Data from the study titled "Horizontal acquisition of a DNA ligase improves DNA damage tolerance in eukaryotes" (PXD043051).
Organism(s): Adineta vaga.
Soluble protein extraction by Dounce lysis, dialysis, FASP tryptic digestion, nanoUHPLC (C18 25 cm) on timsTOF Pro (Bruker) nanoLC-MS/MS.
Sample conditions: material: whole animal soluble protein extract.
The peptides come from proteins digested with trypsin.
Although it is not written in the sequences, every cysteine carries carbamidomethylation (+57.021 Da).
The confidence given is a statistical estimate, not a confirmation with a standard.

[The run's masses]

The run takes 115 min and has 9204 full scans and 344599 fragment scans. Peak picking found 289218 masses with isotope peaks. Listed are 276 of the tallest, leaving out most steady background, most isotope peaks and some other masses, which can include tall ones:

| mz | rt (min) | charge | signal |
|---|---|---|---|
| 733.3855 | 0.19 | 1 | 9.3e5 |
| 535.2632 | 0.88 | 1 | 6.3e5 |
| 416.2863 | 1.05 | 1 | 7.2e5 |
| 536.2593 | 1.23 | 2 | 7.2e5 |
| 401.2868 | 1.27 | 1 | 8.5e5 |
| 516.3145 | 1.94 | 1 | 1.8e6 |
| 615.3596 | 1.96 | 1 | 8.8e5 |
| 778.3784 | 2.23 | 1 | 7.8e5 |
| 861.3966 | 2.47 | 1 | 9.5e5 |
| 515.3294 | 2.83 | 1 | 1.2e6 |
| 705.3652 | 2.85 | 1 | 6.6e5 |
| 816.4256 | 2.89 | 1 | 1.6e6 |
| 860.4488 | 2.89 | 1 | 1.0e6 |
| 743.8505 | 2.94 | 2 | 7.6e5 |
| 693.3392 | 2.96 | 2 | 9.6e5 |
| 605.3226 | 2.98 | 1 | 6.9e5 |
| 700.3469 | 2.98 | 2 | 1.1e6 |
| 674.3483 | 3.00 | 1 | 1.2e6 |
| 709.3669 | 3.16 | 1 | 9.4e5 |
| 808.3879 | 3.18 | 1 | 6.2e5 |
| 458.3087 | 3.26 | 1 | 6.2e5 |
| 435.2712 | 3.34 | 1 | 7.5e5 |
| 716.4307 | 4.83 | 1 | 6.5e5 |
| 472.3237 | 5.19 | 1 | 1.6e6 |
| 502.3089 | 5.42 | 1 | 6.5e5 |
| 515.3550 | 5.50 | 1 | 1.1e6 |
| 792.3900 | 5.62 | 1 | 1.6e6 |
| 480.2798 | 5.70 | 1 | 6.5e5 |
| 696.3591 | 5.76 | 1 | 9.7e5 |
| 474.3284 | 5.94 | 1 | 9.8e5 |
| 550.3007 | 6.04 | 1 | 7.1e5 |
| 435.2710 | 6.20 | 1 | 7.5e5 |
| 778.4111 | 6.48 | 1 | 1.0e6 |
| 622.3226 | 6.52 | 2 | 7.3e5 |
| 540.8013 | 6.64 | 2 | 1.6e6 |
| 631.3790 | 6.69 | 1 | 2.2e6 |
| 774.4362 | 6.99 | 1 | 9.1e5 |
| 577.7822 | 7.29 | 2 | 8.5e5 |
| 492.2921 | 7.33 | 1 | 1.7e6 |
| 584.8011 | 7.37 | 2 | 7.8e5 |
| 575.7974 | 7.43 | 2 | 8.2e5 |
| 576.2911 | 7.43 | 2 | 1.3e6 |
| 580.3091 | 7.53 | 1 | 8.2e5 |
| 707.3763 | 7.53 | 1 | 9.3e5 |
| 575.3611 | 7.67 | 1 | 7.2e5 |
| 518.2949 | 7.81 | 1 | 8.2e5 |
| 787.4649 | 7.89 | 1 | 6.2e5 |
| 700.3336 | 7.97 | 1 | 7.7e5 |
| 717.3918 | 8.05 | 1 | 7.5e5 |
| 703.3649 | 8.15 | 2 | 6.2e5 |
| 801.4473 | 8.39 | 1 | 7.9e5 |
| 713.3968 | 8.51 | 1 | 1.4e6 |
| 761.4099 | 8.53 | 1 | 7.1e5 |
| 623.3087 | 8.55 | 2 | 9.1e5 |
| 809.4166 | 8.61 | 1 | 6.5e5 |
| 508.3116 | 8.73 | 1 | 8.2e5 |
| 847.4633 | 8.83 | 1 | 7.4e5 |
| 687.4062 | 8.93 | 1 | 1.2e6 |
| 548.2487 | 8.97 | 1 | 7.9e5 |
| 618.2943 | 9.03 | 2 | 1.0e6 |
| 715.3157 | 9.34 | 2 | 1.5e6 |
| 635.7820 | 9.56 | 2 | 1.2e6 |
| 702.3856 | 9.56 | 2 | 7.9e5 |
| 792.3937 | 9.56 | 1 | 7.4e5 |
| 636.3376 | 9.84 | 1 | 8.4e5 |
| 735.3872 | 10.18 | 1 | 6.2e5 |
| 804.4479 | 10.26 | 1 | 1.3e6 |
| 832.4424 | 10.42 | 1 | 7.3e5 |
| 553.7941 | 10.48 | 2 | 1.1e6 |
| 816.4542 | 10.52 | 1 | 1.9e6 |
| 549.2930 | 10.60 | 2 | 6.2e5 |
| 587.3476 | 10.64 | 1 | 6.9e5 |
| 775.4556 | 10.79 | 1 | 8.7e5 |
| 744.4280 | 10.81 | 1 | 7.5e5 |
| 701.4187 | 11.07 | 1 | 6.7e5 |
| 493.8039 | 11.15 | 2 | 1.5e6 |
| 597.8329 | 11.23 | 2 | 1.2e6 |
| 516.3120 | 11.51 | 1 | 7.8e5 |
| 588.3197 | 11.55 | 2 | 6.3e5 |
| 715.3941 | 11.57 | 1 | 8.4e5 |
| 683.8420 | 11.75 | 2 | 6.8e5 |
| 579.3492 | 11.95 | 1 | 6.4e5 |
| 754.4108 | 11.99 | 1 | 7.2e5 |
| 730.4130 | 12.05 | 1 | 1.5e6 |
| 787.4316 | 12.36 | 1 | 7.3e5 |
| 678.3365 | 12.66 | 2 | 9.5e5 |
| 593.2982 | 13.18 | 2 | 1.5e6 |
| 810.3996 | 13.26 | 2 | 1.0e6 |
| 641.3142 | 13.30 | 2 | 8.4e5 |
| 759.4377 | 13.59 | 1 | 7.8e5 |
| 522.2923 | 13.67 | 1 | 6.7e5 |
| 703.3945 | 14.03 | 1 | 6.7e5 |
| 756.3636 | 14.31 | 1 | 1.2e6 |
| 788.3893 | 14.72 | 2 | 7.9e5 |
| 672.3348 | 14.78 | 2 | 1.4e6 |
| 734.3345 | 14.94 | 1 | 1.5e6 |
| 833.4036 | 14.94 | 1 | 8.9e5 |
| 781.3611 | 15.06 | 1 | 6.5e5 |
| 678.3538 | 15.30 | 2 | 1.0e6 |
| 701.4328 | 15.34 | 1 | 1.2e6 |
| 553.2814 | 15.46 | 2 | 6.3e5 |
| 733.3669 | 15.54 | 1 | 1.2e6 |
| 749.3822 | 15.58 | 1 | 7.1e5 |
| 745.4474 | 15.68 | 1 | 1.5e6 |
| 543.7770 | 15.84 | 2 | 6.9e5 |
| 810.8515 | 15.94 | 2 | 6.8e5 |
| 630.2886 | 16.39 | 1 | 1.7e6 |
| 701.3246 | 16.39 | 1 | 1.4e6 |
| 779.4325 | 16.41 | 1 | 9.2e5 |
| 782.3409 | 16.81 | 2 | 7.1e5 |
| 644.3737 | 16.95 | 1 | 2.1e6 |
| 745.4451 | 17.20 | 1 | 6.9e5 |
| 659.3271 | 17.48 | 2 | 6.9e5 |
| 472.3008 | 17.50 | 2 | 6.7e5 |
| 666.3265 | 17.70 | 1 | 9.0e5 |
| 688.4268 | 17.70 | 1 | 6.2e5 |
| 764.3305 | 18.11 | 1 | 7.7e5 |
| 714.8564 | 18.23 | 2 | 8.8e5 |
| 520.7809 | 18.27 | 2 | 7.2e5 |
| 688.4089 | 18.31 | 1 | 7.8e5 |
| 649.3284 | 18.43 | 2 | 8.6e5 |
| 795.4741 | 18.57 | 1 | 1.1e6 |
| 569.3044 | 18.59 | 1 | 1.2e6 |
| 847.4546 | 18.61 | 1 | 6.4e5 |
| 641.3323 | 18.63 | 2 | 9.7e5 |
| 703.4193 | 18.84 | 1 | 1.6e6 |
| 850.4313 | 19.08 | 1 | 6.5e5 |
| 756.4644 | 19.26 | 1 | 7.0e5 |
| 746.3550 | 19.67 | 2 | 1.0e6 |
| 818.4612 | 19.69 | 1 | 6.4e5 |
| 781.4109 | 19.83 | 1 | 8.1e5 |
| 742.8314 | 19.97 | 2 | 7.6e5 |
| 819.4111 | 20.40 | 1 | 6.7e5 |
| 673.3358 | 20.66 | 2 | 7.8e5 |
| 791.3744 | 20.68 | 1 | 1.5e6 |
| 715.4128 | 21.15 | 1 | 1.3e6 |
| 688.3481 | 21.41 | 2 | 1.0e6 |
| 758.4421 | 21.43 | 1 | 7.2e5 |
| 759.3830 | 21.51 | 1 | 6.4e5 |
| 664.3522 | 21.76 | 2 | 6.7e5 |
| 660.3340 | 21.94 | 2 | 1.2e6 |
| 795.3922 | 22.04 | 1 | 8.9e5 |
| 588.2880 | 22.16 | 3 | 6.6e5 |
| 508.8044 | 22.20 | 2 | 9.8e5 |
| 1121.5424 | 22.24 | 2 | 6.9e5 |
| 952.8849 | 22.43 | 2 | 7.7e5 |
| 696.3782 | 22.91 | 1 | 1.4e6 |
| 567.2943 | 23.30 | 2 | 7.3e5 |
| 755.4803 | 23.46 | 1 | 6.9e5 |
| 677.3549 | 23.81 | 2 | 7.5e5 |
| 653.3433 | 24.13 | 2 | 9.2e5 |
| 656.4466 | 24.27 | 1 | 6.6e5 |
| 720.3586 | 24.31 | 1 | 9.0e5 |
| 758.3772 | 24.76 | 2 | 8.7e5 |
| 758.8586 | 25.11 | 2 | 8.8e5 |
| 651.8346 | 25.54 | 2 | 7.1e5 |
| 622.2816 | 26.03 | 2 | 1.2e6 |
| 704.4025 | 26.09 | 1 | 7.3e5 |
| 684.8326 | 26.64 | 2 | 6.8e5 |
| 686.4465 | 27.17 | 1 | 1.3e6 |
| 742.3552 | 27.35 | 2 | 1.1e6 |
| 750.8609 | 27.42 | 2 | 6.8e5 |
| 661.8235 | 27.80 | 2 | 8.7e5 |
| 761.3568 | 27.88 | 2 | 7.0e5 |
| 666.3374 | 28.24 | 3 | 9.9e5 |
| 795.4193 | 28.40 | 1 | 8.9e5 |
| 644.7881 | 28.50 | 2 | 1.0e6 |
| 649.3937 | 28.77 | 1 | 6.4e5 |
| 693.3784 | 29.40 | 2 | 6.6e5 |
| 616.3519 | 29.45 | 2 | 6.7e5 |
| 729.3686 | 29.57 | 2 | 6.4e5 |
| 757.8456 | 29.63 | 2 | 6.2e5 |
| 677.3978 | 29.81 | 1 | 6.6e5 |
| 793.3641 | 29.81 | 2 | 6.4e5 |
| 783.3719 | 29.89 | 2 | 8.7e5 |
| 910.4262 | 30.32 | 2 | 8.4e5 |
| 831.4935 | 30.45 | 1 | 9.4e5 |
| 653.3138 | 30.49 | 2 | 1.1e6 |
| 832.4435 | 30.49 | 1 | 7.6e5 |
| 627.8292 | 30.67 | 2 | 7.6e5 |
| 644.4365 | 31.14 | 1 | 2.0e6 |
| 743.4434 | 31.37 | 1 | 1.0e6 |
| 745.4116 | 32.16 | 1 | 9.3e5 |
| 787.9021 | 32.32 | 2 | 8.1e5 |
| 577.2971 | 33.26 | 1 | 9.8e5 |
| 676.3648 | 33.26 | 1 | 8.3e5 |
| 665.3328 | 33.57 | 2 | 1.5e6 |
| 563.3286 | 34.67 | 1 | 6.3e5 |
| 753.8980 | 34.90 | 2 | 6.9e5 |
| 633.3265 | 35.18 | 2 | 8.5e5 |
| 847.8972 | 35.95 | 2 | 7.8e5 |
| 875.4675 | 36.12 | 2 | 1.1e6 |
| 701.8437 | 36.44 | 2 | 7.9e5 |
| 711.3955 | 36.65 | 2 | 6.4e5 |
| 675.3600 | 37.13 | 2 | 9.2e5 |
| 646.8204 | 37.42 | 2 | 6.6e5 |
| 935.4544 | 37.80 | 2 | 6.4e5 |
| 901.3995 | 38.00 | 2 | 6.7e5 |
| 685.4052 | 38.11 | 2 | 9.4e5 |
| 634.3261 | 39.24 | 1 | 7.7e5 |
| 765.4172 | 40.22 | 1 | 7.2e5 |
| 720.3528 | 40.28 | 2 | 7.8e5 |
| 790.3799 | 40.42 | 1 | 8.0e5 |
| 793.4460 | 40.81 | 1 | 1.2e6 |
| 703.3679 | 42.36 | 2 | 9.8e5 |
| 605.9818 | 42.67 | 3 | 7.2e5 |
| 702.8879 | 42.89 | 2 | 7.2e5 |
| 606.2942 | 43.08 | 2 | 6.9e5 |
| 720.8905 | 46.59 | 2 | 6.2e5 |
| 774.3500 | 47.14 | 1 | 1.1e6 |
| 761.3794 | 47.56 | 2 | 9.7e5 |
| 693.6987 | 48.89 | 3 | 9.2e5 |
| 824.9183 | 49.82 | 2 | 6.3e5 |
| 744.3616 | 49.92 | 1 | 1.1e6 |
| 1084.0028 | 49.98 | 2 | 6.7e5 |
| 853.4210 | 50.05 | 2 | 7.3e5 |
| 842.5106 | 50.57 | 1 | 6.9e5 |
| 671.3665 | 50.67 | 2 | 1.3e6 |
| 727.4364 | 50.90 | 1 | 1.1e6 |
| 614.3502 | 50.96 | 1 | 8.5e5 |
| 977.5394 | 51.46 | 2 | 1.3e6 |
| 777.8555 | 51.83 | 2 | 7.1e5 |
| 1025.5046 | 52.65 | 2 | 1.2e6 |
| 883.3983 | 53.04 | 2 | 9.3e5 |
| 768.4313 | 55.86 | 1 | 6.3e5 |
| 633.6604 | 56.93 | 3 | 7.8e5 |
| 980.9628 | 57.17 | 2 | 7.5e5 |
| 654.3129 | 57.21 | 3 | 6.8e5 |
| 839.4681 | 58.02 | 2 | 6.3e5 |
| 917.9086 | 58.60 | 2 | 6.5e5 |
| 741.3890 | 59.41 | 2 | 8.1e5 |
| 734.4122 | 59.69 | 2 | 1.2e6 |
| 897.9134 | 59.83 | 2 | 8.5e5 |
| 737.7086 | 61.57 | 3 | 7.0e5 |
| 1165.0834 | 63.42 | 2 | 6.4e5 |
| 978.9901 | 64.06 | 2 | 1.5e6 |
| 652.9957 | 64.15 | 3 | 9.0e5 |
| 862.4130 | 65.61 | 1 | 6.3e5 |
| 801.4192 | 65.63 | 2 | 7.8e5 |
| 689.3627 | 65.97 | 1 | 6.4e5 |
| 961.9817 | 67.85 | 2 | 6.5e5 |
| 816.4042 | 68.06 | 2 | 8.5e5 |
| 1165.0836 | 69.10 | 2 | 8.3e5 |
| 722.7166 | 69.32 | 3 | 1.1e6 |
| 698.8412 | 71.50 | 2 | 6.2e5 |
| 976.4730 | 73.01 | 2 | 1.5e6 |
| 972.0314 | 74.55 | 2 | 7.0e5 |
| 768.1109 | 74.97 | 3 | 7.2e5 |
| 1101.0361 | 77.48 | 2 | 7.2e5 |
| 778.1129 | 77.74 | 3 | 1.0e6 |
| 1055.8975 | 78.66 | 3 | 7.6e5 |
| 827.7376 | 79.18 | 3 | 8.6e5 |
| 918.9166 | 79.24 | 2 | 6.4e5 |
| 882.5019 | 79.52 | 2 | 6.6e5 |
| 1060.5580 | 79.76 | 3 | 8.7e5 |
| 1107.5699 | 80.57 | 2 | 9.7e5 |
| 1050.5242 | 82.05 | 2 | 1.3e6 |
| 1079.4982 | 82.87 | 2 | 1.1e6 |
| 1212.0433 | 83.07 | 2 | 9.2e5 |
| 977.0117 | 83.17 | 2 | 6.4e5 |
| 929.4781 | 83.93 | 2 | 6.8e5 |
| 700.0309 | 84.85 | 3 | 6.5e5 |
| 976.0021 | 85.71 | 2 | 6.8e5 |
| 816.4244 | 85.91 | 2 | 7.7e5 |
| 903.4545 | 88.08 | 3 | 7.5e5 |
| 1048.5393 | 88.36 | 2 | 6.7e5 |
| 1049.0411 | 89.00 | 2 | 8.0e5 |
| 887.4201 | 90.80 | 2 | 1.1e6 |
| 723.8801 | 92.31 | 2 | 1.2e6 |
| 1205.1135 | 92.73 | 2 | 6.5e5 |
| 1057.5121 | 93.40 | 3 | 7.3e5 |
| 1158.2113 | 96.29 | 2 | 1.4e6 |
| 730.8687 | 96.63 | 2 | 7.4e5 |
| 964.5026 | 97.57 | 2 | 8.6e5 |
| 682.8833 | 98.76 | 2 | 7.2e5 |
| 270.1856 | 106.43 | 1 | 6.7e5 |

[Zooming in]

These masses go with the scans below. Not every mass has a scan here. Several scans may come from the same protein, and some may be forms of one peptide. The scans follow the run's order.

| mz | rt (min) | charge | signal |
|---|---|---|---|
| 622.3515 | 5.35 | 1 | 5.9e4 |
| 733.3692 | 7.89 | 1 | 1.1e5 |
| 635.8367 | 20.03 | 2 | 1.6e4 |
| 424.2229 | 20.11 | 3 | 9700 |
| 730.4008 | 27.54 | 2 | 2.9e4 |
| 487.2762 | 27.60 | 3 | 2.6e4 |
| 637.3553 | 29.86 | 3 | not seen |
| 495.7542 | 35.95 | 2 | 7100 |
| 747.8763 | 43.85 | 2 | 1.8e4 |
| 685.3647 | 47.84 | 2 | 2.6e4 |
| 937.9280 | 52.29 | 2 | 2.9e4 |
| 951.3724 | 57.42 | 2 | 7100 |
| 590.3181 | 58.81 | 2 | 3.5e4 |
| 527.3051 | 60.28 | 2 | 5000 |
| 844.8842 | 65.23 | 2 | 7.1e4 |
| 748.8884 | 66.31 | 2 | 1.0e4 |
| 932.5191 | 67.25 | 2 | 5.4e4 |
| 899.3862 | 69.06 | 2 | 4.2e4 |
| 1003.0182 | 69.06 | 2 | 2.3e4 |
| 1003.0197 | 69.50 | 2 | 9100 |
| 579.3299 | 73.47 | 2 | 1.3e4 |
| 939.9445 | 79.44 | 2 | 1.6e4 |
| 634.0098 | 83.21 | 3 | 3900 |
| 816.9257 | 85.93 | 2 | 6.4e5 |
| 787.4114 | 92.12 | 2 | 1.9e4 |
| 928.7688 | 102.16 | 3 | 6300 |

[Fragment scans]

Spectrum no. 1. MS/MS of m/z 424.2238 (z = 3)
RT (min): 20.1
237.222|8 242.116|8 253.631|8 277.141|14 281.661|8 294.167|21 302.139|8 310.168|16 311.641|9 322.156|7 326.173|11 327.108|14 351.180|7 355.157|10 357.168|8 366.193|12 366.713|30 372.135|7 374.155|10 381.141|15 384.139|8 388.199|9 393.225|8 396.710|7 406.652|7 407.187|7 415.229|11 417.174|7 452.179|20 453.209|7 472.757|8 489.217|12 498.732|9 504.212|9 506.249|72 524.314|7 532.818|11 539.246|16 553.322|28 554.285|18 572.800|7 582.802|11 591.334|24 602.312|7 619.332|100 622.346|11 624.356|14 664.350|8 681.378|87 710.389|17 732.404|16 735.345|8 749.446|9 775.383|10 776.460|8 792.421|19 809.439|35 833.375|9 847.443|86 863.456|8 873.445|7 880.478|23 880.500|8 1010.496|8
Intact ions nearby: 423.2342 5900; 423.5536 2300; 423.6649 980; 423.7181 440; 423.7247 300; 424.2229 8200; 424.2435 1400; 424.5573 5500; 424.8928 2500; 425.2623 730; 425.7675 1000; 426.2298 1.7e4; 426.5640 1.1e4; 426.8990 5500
Proposed sequence: HRPDLLDYNK
Confidence: 0.99
Other contenders: n/a
Annotation:
  539.246 y4
  294.167 b2
  506.249 b4
  253.631 b4²⁺
  619.332 b5
  310.168 b5²⁺
  732.404 b6
  366.713 b6²⁺
  847.443 b7
  1010.496 b8
  407.187 y3-NH3
  277.141 b2-NH3
  489.217 b4-NH3
  602.312 b5-NH3
  591.334 a5
  326.173 int. PDL
  554.285 int. PDLLD

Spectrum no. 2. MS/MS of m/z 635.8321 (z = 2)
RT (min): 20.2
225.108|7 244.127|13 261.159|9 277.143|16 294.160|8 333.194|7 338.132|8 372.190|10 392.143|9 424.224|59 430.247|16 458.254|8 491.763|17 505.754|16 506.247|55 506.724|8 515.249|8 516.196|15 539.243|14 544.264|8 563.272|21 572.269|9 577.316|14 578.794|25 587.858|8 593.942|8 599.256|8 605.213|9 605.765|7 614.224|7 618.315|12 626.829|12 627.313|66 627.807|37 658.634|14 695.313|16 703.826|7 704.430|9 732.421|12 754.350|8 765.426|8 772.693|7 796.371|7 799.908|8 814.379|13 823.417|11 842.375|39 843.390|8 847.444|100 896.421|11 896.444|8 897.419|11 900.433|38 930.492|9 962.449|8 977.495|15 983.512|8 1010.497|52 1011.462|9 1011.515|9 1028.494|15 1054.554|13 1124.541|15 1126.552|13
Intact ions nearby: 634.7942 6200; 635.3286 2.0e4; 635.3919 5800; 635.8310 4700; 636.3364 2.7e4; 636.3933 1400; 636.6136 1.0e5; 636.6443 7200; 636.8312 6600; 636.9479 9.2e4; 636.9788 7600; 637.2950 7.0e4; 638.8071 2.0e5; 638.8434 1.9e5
The same neutral mass as scan 1, at another charge and at about the same time. Shared peaks include scan 1's b4, b6, b7, b8 and y4.
Proposed sequence: HRPDLLDYNK
Confidence: 0.99
Other contenders: n/a
Annotation:
  261.159 y2
  424.224 y3
  539.243 y4
  765.426 y6
  977.495 y8
  506.247 b4
  732.421 b6
  847.444 b7
  1010.497 b8
  505.754 b8²⁺
  1124.541 b9
  244.127 y2-NH3
  277.143 b2-NH3
  626.829 p-H2O²⁺
  627.313 p-NH3²⁺

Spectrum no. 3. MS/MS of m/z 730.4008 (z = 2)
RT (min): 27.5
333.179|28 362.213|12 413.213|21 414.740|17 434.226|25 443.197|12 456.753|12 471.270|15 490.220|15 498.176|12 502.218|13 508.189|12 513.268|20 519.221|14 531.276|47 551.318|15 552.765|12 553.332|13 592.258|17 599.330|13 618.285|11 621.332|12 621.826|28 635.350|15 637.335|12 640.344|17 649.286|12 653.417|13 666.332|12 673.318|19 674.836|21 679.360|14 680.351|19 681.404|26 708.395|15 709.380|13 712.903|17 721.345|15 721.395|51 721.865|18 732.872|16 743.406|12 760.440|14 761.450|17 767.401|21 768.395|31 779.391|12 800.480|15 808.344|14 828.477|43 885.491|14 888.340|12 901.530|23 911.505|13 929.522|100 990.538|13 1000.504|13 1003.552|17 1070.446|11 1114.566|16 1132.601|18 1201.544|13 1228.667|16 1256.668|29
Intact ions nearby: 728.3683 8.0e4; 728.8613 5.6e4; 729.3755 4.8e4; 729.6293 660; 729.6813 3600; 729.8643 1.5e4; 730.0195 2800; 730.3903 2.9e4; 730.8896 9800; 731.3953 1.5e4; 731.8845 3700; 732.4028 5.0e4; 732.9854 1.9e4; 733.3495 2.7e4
Proposed sequence: LSNRPIFTPTEGK
Confidence: 0.99
Other contenders: n/a
Annotation:
  333.179 y3
  434.226 y4
  531.276 y5
  779.391 y7
  471.270 b4
  681.404 b6
  828.477 b7
  414.740 b7²⁺
  929.522 b8
  1256.668 b11
  513.268 y5-H2O
  621.332 y11-H2O²⁺
  621.826 y11-NH3²⁺
  911.505 b8-H2O
  456.753 b8-NH3²⁺
  800.480 a7
  901.530 a8
  1228.667 a11
  721.395 p-H2O²⁺

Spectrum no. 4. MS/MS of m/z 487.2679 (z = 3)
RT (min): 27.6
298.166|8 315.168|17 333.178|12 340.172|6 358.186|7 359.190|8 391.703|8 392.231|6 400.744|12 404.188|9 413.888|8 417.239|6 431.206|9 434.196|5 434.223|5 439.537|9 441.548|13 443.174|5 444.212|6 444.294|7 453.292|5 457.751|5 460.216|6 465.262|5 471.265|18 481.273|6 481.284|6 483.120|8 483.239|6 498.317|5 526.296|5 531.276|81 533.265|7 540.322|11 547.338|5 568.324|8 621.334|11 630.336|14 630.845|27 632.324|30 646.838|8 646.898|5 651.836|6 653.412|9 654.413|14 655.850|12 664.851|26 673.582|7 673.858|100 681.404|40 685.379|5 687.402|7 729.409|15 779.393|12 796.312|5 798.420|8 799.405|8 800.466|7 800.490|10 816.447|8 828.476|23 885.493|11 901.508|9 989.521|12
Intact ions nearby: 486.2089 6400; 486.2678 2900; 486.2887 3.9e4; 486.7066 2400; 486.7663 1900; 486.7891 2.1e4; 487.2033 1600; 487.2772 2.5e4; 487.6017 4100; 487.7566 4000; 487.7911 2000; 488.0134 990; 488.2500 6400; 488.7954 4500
Same neutral mass as scan 3, in a different charge state and at about the same time. Shared peaks include scan 3's b4, b6, b7, y3, y4, y5 and y7.
Proposed sequence: LSNRPIFTPTEGK
Confidence: 0.99
Other contenders: n/a
Annotation:
  333.178 y3
  434.223 y4
  531.276 y5
  632.324 y6
  779.393 y7
  989.521 y9
  630.336 y11²⁺
  673.858 y12²⁺
  315.168 b3
  471.265 b4
  568.324 b5
  681.404 b6
  828.476 b7
  465.262 b8²⁺
  621.334 y11-H2O²⁺
  664.851 y12-H2O²⁺
  540.322 a5
  653.412 a6
  481.273 p-H2O³⁺
  340.172 int. SNR-H2O
  358.186 int. SNR
  481.284 int. NRPI

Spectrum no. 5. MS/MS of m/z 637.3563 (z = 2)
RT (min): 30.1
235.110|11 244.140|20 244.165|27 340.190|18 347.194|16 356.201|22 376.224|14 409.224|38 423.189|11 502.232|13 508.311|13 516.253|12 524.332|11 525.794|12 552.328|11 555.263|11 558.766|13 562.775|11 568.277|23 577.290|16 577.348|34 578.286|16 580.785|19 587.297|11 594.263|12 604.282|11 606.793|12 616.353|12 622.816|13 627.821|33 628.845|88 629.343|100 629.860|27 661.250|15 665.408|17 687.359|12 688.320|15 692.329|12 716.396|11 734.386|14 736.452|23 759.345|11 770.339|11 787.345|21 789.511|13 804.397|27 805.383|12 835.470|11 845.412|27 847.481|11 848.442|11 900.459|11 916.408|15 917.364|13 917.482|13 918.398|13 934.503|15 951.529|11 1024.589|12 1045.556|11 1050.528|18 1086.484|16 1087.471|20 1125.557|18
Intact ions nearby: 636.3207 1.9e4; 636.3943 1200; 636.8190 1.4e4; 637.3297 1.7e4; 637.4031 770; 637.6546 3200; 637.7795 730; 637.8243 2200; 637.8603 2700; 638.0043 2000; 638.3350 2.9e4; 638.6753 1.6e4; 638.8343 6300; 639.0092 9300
Proposed sequence: none found

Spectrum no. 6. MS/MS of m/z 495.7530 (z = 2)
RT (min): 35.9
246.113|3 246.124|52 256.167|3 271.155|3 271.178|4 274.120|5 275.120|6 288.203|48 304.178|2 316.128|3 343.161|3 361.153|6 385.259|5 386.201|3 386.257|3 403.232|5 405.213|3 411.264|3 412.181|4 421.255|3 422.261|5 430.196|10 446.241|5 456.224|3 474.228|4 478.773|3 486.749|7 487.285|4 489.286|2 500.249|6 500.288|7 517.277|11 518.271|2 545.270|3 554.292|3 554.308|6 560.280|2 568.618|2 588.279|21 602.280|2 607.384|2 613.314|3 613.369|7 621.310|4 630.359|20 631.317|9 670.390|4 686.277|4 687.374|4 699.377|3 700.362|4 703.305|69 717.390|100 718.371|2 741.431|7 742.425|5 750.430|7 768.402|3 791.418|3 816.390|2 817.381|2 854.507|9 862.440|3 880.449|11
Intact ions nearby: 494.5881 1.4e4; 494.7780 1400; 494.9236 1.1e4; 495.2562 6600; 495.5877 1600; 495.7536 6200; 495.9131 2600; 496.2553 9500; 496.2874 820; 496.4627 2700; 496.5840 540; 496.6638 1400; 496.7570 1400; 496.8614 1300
Proposed sequence: not identified

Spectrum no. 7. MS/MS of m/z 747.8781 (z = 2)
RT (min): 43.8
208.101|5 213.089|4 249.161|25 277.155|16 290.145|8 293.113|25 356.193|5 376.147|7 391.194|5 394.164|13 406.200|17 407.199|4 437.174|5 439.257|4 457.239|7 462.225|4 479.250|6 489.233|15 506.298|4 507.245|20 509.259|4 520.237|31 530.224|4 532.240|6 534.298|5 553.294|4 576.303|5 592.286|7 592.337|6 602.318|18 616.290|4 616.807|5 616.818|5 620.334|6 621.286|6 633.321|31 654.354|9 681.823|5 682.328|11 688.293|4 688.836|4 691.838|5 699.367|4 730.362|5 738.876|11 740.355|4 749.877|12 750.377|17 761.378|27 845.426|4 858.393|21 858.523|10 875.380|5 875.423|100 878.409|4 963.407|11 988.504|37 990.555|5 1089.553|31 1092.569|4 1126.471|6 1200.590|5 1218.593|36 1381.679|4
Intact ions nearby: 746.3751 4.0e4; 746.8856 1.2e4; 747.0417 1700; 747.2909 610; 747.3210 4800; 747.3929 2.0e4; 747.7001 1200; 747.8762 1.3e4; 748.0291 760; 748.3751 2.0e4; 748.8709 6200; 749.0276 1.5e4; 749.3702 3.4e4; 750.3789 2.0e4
Proposed sequence: IYETINQIETDR
Confidence: 0.99
Other contenders: n/a
Annotation:
  290.145 y2
  391.194 y3
  520.237 y4
  633.321 y5
  761.378 y6
  875.423 y7
  988.504 y8
  1089.553 y9
  1218.593 y10
  277.155 b2
  406.200 b3
  507.245 b4
  620.334 b5
  616.290 y5-NH3
  858.393 y7-NH3
  1200.590 y10-H2O
  682.328 y11-H2O²⁺
  489.233 b4-H2O
  602.318 b5-H2O
  249.161 a2
  479.250 a4
  592.337 a5
  738.876 p-H2O²⁺
  293.113 int. YE
  356.193 int. INQ
  376.147 int. YET-H2O
  394.164 int. YET
  457.239 int. TINQ

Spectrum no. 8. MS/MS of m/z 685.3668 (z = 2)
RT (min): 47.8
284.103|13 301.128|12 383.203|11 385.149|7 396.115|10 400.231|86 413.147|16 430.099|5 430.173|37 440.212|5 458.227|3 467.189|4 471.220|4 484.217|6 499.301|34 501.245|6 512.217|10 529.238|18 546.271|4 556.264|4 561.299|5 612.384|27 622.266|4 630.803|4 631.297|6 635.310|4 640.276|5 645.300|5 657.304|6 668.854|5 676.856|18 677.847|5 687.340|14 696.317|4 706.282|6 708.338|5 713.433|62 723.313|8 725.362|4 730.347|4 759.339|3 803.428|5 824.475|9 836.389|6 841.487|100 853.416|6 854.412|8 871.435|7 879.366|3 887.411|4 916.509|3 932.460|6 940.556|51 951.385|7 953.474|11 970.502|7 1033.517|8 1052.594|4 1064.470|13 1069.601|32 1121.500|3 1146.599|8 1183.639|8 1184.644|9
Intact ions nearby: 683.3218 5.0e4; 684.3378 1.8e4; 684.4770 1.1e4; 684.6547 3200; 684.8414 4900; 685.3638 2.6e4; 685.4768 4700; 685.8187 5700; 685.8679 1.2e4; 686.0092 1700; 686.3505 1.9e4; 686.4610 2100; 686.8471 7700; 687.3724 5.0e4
Proposed sequence: WNEVQTLVPQR
Confidence: 0.99
Other contenders: n/a
Annotation:
  400.231 y3
  499.301 y4
  612.384 y5
  713.433 y6
  841.487 y7
  940.556 y8
  1069.601 y9
  1183.639 y10
  301.128 b2
  430.173 b3
  529.238 b4
  657.304 b5
  871.435 b7
  970.502 b8
  383.203 y3-NH3
  824.475 y7-NH3
  284.103 b2-NH3
  413.147 b3-NH3
  512.217 b4-NH3
  640.276 b5-NH3
  853.416 b7-H2O
  854.412 b7-NH3
  953.474 b8-NH3
  501.245 a4
  676.856 p-NH3²⁺
  458.227 int. EVQT
  471.220 int. NEVQ
  1184.644 y10 13C

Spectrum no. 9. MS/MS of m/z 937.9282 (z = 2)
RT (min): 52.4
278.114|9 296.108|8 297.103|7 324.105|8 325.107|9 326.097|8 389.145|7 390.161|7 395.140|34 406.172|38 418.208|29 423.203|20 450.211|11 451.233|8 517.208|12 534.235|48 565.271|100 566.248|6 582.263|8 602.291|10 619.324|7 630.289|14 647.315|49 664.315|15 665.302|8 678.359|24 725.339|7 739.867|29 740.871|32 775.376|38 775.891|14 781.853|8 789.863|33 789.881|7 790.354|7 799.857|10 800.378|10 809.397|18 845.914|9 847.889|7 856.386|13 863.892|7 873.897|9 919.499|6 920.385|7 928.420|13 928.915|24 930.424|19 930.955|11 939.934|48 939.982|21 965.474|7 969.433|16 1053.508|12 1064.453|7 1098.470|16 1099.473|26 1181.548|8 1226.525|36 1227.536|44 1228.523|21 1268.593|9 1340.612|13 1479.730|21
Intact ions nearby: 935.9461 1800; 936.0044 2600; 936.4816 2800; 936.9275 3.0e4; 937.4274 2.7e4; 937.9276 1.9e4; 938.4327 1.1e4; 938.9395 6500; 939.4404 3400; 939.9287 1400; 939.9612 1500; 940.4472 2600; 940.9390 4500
Proposed sequence: YNQQIQECM[+15.9949]VFENR
Confidence: 0.80
Other contenders: other, probability 0.20
Annotation:
  418.208 y3
  565.271 y4
  1228.523 y9
  856.386 y13²⁺
  278.114 b2
  406.172 b3
  534.235 b4
  647.315 b5
  775.376 b6
  1064.453 b8
  790.354 y12-H2O²⁺
  389.145 b3-NH3
  517.208 b4-NH3
  630.289 b5-NH3
  619.324 a5
  928.915 p-H2O²⁺

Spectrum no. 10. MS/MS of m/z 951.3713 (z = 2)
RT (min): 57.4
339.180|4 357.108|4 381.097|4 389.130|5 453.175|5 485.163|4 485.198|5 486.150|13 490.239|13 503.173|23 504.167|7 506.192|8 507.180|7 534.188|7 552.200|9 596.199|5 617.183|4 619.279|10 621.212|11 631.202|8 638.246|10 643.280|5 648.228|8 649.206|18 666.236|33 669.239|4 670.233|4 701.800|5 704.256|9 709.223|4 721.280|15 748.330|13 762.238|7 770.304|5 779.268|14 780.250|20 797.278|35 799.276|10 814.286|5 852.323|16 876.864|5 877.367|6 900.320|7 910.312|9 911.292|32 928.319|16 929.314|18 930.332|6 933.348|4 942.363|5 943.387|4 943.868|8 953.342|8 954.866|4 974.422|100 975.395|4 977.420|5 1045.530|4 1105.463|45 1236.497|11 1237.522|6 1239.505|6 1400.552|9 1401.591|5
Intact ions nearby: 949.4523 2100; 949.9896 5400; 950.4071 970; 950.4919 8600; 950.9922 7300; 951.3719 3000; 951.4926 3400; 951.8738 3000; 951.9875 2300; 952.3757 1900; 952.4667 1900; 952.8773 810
Proposed sequence: NSGDEYMMPEEEWER
Confidence: 0.99
Other contenders: n/a
Annotation:
  490.239 y3
  619.279 y4
  748.330 y5
  877.367 y6
  974.422 y7
  1105.463 y8
  1236.497 y9
  503.173 b5
  666.236 b6
  797.278 b7
  928.319 b8
  357.108 b4-NH3
  485.163 b5-H2O
  486.150 b5-NH3
  648.228 b6-H2O
  649.206 b6-NH3
  779.268 b7-H2O
  780.250 b7-NH3
  910.312 b8-H2O
  911.292 b8-NH3
  638.246 a6
  900.320 a8
  942.363 p-H2O²⁺
  389.130 int. SGDE
  929.314 b8 13C

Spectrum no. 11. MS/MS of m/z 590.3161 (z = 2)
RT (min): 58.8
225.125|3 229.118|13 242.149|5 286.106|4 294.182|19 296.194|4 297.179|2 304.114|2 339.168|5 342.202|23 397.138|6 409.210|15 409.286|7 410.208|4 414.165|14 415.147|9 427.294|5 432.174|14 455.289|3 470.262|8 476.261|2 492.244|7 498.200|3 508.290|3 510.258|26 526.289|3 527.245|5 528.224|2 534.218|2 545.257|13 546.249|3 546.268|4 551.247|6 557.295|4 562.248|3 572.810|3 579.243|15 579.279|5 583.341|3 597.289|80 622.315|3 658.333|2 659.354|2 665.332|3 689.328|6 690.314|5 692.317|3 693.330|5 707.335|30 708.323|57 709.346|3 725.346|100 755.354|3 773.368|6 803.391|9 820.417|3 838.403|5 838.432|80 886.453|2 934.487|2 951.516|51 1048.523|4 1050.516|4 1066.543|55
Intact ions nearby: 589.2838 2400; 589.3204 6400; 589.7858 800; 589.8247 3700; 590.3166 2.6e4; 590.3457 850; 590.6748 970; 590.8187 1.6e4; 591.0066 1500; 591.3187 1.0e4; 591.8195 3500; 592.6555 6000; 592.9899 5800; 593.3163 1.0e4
Proposed sequence: IDLLQSTDFK
Confidence: 0.99
Other contenders: n/a
Annotation:
  294.182 y2
  409.210 y3
  510.258 y4
  597.289 y5
  725.346 y6
  838.432 y7
  951.516 y8
  476.261 y8²⁺
  1066.543 y9
  229.118 b2
  342.202 b3
  455.289 b4
  583.341 b5
  886.453 b8
  492.244 y4-H2O
  579.279 y5-H2O
  707.335 y6-H2O
  708.323 y6-NH3
  820.417 y7-H2O
  934.487 y8-NH3
  1048.523 y9-H2O
  427.294 a4
  242.149 int. LQ
  286.106 int. STD-H2O
  304.114 int. STD
  432.174 int. QSTD
  470.262 int. DLLQ

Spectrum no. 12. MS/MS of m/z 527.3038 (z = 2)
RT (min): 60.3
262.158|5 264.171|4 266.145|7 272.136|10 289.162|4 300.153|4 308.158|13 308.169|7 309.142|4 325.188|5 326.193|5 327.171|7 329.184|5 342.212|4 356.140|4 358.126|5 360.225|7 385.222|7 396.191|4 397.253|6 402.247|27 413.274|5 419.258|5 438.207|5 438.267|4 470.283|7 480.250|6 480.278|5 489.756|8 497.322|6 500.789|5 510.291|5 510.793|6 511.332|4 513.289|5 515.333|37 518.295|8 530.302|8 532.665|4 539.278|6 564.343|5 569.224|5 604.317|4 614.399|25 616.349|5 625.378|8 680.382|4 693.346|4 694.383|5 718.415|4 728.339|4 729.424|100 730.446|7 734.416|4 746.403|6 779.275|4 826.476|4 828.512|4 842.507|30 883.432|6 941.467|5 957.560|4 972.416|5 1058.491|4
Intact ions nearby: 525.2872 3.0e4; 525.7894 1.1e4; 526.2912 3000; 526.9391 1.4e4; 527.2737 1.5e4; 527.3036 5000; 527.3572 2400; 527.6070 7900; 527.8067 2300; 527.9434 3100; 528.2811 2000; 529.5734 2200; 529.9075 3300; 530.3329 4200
Proposed sequence: NPIDVILNR
Confidence: 0.99
Other contenders: n/a
Annotation:
  289.162 y2
  402.247 y3
  515.333 y4
  614.399 y5
  729.424 y6
  842.507 y7
  470.283 y8²⁺
  325.188 b3
  539.278 b5
  272.136 y2-NH3
  385.222 y3-NH3
  497.322 y4-H2O
  308.158 b3-NH3
  518.295 p-H2O²⁺

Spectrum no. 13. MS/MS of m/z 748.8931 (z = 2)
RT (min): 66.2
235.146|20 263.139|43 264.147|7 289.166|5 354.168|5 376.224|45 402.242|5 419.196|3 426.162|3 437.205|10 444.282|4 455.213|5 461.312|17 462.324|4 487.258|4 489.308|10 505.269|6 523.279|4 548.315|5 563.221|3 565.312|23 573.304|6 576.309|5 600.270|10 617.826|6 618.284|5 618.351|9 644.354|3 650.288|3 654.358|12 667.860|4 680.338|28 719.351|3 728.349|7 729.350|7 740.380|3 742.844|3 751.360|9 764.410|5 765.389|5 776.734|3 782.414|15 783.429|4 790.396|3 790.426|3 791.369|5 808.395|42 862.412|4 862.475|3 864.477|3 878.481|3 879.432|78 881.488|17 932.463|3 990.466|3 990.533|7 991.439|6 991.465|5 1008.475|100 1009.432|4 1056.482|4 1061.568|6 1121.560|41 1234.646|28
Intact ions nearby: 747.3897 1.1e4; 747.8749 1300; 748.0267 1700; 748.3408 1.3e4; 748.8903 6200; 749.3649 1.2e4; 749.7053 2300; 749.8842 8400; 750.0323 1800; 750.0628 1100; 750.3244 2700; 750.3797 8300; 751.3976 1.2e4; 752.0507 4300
Proposed sequence: YVLIEAQDYLGGR
Confidence: 0.99
Other contenders: n/a
Annotation:
  289.166 y3
  565.312 y5
  680.338 y6
  808.395 y7
  879.432 y8
  1008.475 y9
  1121.560 y10
  1234.646 y11
  617.826 y11²⁺
  263.139 b2
  376.224 b3
  489.308 b4
  618.351 b5
  791.369 y7-NH3
  862.412 y8-NH3
  990.466 y9-H2O
  235.146 a2
  461.312 a4
  740.380 p-NH3²⁺

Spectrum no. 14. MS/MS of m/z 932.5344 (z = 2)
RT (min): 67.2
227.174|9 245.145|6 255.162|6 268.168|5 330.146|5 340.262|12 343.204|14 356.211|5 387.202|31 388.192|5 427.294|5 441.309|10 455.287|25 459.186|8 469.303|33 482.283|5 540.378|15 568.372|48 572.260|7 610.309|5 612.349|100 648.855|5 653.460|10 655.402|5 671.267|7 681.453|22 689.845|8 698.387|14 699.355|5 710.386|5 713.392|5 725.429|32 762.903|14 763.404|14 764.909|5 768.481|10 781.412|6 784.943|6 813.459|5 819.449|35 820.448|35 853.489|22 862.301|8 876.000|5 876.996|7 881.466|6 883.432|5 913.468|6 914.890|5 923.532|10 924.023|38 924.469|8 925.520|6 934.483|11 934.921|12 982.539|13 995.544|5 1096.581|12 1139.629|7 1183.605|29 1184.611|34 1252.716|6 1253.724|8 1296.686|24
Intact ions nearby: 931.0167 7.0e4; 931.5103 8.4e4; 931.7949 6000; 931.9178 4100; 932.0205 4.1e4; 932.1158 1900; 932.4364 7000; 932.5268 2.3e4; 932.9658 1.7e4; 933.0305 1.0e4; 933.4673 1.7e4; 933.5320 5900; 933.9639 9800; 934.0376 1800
Proposed sequence: LLLEVISNEQLPKPDR
Confidence: 0.99
Other contenders: n/a
Annotation:
  387.202 y3
  612.349 y5
  725.429 y6
  853.489 y7
  982.539 y8
  1096.581 y9
  1183.605 y10
  1296.686 y11
  648.855 y11²⁺
  698.387 y12²⁺
  762.903 y13²⁺
  819.449 y14²⁺
  876.000 y15²⁺
  227.174 b2
  340.262 b3
  469.303 b4
  568.372 b5
  681.453 b6
  768.481 b7
  1139.629 b10
  1252.716 b11
  441.309 a4
  540.378 a5
  653.460 a6
  923.532 p-H2O²⁺
  924.023 p-NH3²⁺
  455.287 int. LLEV
  459.186 int. SNEQ
  763.404 y13²⁺ 13C
  1184.611 y10 13C
  1253.724 b11 13C

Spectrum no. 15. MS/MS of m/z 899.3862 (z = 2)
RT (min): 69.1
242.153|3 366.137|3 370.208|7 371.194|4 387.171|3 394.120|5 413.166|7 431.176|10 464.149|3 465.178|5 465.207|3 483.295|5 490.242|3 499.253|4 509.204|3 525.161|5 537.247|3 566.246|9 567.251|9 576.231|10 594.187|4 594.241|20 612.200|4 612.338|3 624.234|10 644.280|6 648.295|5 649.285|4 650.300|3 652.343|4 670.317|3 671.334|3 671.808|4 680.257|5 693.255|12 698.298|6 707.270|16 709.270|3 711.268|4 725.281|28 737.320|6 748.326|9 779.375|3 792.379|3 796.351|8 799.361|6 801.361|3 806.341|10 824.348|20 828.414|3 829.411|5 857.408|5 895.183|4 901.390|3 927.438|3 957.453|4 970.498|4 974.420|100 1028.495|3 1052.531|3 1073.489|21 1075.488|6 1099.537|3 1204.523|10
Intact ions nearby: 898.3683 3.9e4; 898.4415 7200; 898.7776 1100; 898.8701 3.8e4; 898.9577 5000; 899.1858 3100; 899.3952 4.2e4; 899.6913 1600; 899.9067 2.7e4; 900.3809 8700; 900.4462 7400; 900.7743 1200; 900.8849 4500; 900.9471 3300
Proposed sequence: SIDDYMVPEEEWER
Confidence: 0.90
Other contenders: n/a
Annotation:
  490.242 y3
  748.326 y5
  974.420 y7
  1073.489 y8
  537.247 y8²⁺
  1204.523 y9
  431.176 b4
  594.241 b5
  725.281 b6
  824.348 b7
  413.166 b4-H2O
  576.231 b5-H2O
  707.270 b6-H2O
  806.341 b7-H2O
  566.246 a5
  796.351 a7
  509.204 int. DYMV
  525.161 int. DDYM

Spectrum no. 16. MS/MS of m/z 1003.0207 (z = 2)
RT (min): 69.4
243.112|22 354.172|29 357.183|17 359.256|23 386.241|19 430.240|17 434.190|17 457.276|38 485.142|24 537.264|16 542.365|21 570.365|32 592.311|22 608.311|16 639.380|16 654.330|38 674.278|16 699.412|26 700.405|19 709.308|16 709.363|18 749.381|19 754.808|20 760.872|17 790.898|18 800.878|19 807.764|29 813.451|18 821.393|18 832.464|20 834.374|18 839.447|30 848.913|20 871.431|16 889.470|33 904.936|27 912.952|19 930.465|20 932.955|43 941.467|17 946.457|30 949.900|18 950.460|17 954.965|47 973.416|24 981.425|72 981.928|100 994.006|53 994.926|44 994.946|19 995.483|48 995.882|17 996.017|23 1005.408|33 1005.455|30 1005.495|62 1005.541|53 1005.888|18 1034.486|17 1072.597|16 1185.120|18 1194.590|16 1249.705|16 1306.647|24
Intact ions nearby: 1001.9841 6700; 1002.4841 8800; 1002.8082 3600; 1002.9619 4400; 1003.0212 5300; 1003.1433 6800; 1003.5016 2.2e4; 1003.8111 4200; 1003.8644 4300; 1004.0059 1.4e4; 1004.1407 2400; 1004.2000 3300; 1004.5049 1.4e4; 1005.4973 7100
Proposed sequence: KVGTAIENIEEDFQNGLK
Confidence: 0.90
Other contenders: n/a
Annotation:
  950.460 y8
  1306.647 y11
  386.241 b4
  457.276 b5
  570.365 b6
  699.412 b7
  813.451 b8
  930.465 y17-NH3²⁺
  994.006 p-H2O²⁺

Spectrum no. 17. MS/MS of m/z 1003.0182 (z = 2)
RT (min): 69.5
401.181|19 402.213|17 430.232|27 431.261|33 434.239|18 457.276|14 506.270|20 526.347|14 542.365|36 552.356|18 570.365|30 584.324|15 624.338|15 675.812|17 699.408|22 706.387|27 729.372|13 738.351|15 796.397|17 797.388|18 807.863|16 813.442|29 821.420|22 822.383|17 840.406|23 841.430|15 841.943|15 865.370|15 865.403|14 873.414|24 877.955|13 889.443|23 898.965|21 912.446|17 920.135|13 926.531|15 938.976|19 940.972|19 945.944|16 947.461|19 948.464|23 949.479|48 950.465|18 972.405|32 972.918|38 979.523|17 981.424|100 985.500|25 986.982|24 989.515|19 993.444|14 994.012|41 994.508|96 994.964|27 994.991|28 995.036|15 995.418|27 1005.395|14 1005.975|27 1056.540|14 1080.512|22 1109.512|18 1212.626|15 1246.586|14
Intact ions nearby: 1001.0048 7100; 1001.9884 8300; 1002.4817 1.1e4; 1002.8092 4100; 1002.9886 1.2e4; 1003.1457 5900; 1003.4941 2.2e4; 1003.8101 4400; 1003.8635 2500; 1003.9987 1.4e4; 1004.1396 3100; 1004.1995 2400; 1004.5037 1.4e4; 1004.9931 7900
Same precursor as scan 16 and at about the same time. Recurring here: scan 16's b5, b6, b7, b8 and y8.
Proposed sequence: KVGTAIENIEEDFQNGLK
Confidence: 0.99
Other contenders: n/a
Annotation:
  431.261 y4
  706.387 y6
  821.420 y7
  950.465 y8
  889.443 y16²⁺
  938.976 y17²⁺
  457.276 b5
  570.365 b6
  699.408 b7
  813.442 b8
  926.531 b9
  873.414 b16²⁺
  552.356 b6-H2O
  542.365 a6
  994.012 p-H2O²⁺
  994.508 p-NH3²⁺

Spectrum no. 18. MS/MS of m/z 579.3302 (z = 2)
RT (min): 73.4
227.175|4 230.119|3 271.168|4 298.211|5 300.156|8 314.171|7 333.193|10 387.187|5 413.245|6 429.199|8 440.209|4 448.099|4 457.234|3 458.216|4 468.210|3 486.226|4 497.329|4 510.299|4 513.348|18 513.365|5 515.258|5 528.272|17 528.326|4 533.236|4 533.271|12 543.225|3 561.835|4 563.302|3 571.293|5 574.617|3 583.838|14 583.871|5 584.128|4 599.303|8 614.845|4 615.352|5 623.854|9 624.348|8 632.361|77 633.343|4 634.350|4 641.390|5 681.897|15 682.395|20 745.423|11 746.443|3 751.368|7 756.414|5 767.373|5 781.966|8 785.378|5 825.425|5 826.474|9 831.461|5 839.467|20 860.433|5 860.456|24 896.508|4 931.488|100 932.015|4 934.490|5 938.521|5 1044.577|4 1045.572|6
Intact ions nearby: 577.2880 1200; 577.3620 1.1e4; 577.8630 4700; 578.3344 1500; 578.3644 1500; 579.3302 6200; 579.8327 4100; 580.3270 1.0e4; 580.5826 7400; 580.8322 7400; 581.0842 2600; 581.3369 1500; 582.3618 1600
Proposed sequence: LIADIVEAWK
Confidence: 0.99
Other contenders: n/a
Annotation:
  333.193 y2
  533.271 y4
  745.423 y6
  860.456 y7
  931.488 y8
  1044.577 y9
  227.175 b2
  298.211 b3
  413.245 b4
  515.258 y4-H2O
  457.234 y8-H2O²⁺
  300.156 int. IAD

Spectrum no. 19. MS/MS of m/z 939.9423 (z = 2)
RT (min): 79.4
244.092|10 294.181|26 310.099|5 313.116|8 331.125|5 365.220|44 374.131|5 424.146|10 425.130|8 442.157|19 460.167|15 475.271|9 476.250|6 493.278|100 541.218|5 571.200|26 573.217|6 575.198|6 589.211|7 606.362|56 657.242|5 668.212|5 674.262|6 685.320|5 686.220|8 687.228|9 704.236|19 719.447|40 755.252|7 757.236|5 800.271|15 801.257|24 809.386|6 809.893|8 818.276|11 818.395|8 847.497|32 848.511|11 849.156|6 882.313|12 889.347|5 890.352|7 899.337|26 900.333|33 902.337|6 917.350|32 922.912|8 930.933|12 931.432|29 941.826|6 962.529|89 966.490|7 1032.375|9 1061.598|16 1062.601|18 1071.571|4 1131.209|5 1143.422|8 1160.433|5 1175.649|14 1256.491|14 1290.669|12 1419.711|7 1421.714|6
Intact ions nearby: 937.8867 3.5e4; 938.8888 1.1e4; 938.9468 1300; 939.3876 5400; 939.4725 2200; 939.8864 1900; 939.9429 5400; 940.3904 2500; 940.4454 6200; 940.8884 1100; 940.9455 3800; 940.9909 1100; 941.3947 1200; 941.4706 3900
Proposed sequence: ENSEEDNVDQLIQAFK
Confidence: 0.99
Other contenders: n/a
Annotation:
  294.181 y2
  365.220 y3
  493.278 y4
  606.362 y5
  719.447 y6
  847.497 y7
  962.529 y8
  1061.598 y9
  1175.649 y10
  1290.669 y11
  1419.711 y12
  818.395 y14²⁺
  244.092 b2
  331.125 b3
  460.167 b4
  589.211 b5
  704.236 b6
  818.276 b7
  917.350 b8
  1032.375 b9
  1160.433 b10
  476.250 y4-NH3
  809.386 y14-H2O²⁺
  313.116 b3-H2O
  442.157 b4-H2O
  571.200 b5-H2O
  686.220 b6-H2O
  800.271 b7-H2O
  801.257 b7-NH3
  899.337 b8-H2O
  1256.491 b11-NH3
  889.347 a8
  930.933 p-H2O²⁺
  931.432 p-NH3²⁺
  809.893 y14-H2O²⁺ 13C
  1062.601 y9 13C

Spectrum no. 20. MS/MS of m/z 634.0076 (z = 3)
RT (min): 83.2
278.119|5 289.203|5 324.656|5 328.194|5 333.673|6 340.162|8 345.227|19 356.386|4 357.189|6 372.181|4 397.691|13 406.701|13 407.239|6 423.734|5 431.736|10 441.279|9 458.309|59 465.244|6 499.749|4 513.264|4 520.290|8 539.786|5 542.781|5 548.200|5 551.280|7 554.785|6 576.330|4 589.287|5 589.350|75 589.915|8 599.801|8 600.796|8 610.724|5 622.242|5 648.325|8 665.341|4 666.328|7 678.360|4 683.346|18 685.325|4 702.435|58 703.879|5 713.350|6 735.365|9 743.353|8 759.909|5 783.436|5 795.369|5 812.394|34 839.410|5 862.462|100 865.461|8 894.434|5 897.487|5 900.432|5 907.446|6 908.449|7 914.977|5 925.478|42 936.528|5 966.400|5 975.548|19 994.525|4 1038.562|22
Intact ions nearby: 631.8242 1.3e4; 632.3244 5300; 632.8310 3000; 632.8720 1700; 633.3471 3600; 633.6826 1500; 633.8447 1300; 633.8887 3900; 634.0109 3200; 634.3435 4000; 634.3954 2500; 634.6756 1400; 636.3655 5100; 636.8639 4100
Proposed sequence: KNNPQTELLCLMLGIR
Confidence: 0.99
Other contenders: n/a
Annotation:
  345.227 y3
  458.309 y4
  589.350 y5
  702.435 y6
  862.462 y7
  431.736 y7²⁺
  975.548 y8
  357.189 b3
  683.346 b6
  812.394 b7
  406.701 b7²⁺
  925.478 b8
  1038.562 b9
  599.801 b10²⁺
  328.194 y3-NH3
  441.279 y4-NH3
  340.162 b3-NH3
  665.341 b6-H2O
  666.328 b6-NH3
  795.369 b7-NH3
  397.691 b7-H2O²⁺
  908.449 b8-NH3
  713.350 b12-NH3²⁺
  897.487 a8

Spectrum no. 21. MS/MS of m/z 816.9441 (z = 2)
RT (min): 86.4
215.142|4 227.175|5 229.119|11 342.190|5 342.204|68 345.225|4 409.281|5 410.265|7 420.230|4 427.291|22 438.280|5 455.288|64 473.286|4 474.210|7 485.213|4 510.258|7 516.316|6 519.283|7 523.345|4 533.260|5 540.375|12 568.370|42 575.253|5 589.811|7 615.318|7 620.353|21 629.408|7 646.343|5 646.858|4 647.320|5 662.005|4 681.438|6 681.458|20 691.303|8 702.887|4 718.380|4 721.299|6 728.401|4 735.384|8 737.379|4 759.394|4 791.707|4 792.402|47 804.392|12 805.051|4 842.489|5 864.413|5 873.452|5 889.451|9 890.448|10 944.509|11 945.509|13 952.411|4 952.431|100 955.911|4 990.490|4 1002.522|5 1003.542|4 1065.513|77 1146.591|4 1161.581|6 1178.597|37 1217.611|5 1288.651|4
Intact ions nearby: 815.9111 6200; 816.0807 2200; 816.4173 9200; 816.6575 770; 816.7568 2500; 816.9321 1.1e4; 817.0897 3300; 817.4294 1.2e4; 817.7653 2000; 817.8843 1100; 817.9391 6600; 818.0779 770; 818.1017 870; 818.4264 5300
Proposed sequence: IDLLLICGDFQAVR
Confidence: 0.99
Other contenders: n/a
Annotation:
  345.225 y3
  473.286 y4
  620.353 y5
  735.384 y6
  792.402 y7
  952.431 y8
  1065.513 y9
  533.260 y9²⁺
  1178.597 y10
  589.811 y10²⁺
  646.343 y11²⁺
  702.887 y12²⁺
  229.119 b2
  342.204 b3
  455.288 b4
  568.370 b5
  681.458 b6
  1288.651 b11
  1161.581 y10-NH3
  427.291 a4
  540.375 a5
  227.175 int. LL

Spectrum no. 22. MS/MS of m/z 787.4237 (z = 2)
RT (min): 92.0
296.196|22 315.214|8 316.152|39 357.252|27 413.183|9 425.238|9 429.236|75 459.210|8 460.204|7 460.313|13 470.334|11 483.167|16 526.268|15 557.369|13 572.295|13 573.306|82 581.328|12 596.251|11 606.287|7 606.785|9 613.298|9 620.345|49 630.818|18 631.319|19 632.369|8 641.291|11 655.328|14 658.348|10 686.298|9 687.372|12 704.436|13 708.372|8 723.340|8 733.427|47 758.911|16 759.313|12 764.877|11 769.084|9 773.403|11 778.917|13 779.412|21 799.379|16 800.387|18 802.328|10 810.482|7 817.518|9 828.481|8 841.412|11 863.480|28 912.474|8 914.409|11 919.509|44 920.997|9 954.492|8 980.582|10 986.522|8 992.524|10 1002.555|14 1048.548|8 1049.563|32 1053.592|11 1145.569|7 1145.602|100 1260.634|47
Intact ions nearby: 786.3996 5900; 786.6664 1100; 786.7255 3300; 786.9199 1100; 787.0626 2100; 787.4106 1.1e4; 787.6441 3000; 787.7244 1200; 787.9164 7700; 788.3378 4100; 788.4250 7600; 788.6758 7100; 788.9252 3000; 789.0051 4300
Proposed sequence: LSLDPEWLCILSK
Confidence: 0.99
Other contenders: n/a
Annotation:
  460.313 y4
  620.345 y5
  733.427 y6
  919.509 y7
  1048.548 y8
  1145.602 y9
  573.306 y9²⁺
  1260.634 y10
  630.818 y10²⁺
  429.236 b4
  655.328 b6
  841.412 b7
  954.492 b8
  296.196 b3-H2O
  778.917 p-NH3²⁺
  316.152 int. SLD
  413.183 int. PEW
  460.204 int. WLC
  526.268 int. PEWL
  686.298 int. PEWLC
  799.379 int. PEWLCI
  631.319 y10²⁺ 13C

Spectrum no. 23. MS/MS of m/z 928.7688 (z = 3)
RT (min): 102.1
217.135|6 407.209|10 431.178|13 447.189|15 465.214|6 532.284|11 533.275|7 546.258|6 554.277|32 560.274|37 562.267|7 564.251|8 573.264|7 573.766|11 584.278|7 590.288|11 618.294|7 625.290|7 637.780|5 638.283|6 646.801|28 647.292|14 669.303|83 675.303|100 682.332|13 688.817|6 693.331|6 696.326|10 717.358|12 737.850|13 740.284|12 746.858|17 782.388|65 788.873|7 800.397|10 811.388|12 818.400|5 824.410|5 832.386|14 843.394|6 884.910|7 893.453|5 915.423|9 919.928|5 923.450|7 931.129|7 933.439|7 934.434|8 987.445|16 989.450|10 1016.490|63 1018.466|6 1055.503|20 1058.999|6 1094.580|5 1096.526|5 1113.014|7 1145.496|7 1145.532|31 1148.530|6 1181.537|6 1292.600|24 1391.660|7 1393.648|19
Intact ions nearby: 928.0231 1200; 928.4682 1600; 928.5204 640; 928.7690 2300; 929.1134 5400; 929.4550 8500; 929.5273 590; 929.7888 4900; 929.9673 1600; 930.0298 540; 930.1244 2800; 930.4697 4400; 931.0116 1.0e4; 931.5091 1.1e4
Proposed sequence: no reliable match

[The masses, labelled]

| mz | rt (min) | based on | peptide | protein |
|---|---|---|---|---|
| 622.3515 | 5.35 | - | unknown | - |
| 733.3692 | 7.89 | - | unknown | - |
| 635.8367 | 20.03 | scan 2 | HRPDLLDYNK | a variant or close relative of Uncharacterized protein (A0A814HG20) |
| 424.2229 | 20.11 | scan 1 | HRPDLLDYNK | a variant or close relative of Uncharacterized protein (A0A814HG20) |
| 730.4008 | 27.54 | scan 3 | LSNRPIFTPTEGK | a variant or close relative of Uncharacterized protein (A0A814HG20) |
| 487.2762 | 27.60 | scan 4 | LSNRPIFTPTEGK | a variant or close relative of Uncharacterized protein (A0A814HG20) |
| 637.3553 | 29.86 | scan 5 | unknown | - |
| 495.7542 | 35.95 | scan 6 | unknown | - |
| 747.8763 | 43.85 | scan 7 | IYETINQIETDR | Lariat debranching enzyme C-terminal domain-containing protein (A0A815M8U4) |
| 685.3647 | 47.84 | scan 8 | WNEVQTLVPQR | a variant or close relative of Uncharacterized protein (A0A814HG20) |
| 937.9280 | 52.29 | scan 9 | YNQQIQECM[+15.9949]VFENR (uncertain) | a variant or close relative of Uncharacterized protein (A0A814HG20), if the peptide is right |
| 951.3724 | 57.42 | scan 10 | NSGDEYMMPEEEWER | a variant or close relative of Uncharacterized protein (A0A814HG20) |
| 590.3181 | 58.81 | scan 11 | IDLLQSTDFK | a variant or close relative of Uncharacterized protein (A0A814HG20) |
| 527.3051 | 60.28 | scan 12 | NPIDVILNR | a variant or close relative of Lariat debranching enzyme C-terminal domain-containing protein (A0A815M8U4) |
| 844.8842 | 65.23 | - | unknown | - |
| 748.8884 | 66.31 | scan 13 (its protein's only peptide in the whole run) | YVLIEAQDYLGGR | Amine oxidase (A0A814JQ05) (rests on one peptide) |
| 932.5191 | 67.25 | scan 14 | LLLEVISNEQLPKPDR | a variant or close relative of Uncharacterized protein (A0A814HG20) |
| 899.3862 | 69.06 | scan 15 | SIDDYMVPEEEWER | Uncharacterized protein (A0A814HG20) |
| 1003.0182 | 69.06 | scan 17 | KVGTAIENIEEDFQNGLK | Uncharacterized protein (A0A814HG20) |
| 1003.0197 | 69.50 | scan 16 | KVGTAIENIEEDFQNGLK | Uncharacterized protein (A0A814HG20) |
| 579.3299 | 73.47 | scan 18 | LIADIVEAWK | a variant or close relative of Uncharacterized protein (A0A814HG20) |
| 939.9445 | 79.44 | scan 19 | ENSEEDNVDQLIQAFK | a variant or close relative of Uncharacterized protein (A0A814HG20) |
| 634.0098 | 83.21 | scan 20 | KNNPQTELLCLMLGIR | Lariat debranching enzyme C-terminal domain-containing protein (A0A815M8U4) |
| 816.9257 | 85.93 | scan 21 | IDLLLICGDFQAVR | Lariat debranching enzyme C-terminal domain-containing protein (A0A815M8U4) |
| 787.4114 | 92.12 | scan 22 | LSLDPEWLCILSK | Lariat debranching enzyme C-terminal domain-containing protein (A0A815M8U4) |
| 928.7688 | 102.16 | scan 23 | unknown | - |

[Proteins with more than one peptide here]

- Scans 1, 2, 3, 4, 8, 10, 11, 14, 15, 16, 17, 18 and 19: 10 peptides of Uncharacterized protein (XAT740_LOCUS13639, A0A814HG20, Adineta ricciae) or of its close relatives. Scan 9 may belong here too.
- Scans 7, 12, 20, 21 and 22: 5 peptides of Lariat debranching enzyme C-terminal domain-containing protein (VCS650_LOCUS37553, A0A815M8U4, Adineta steineri) or of its close relatives.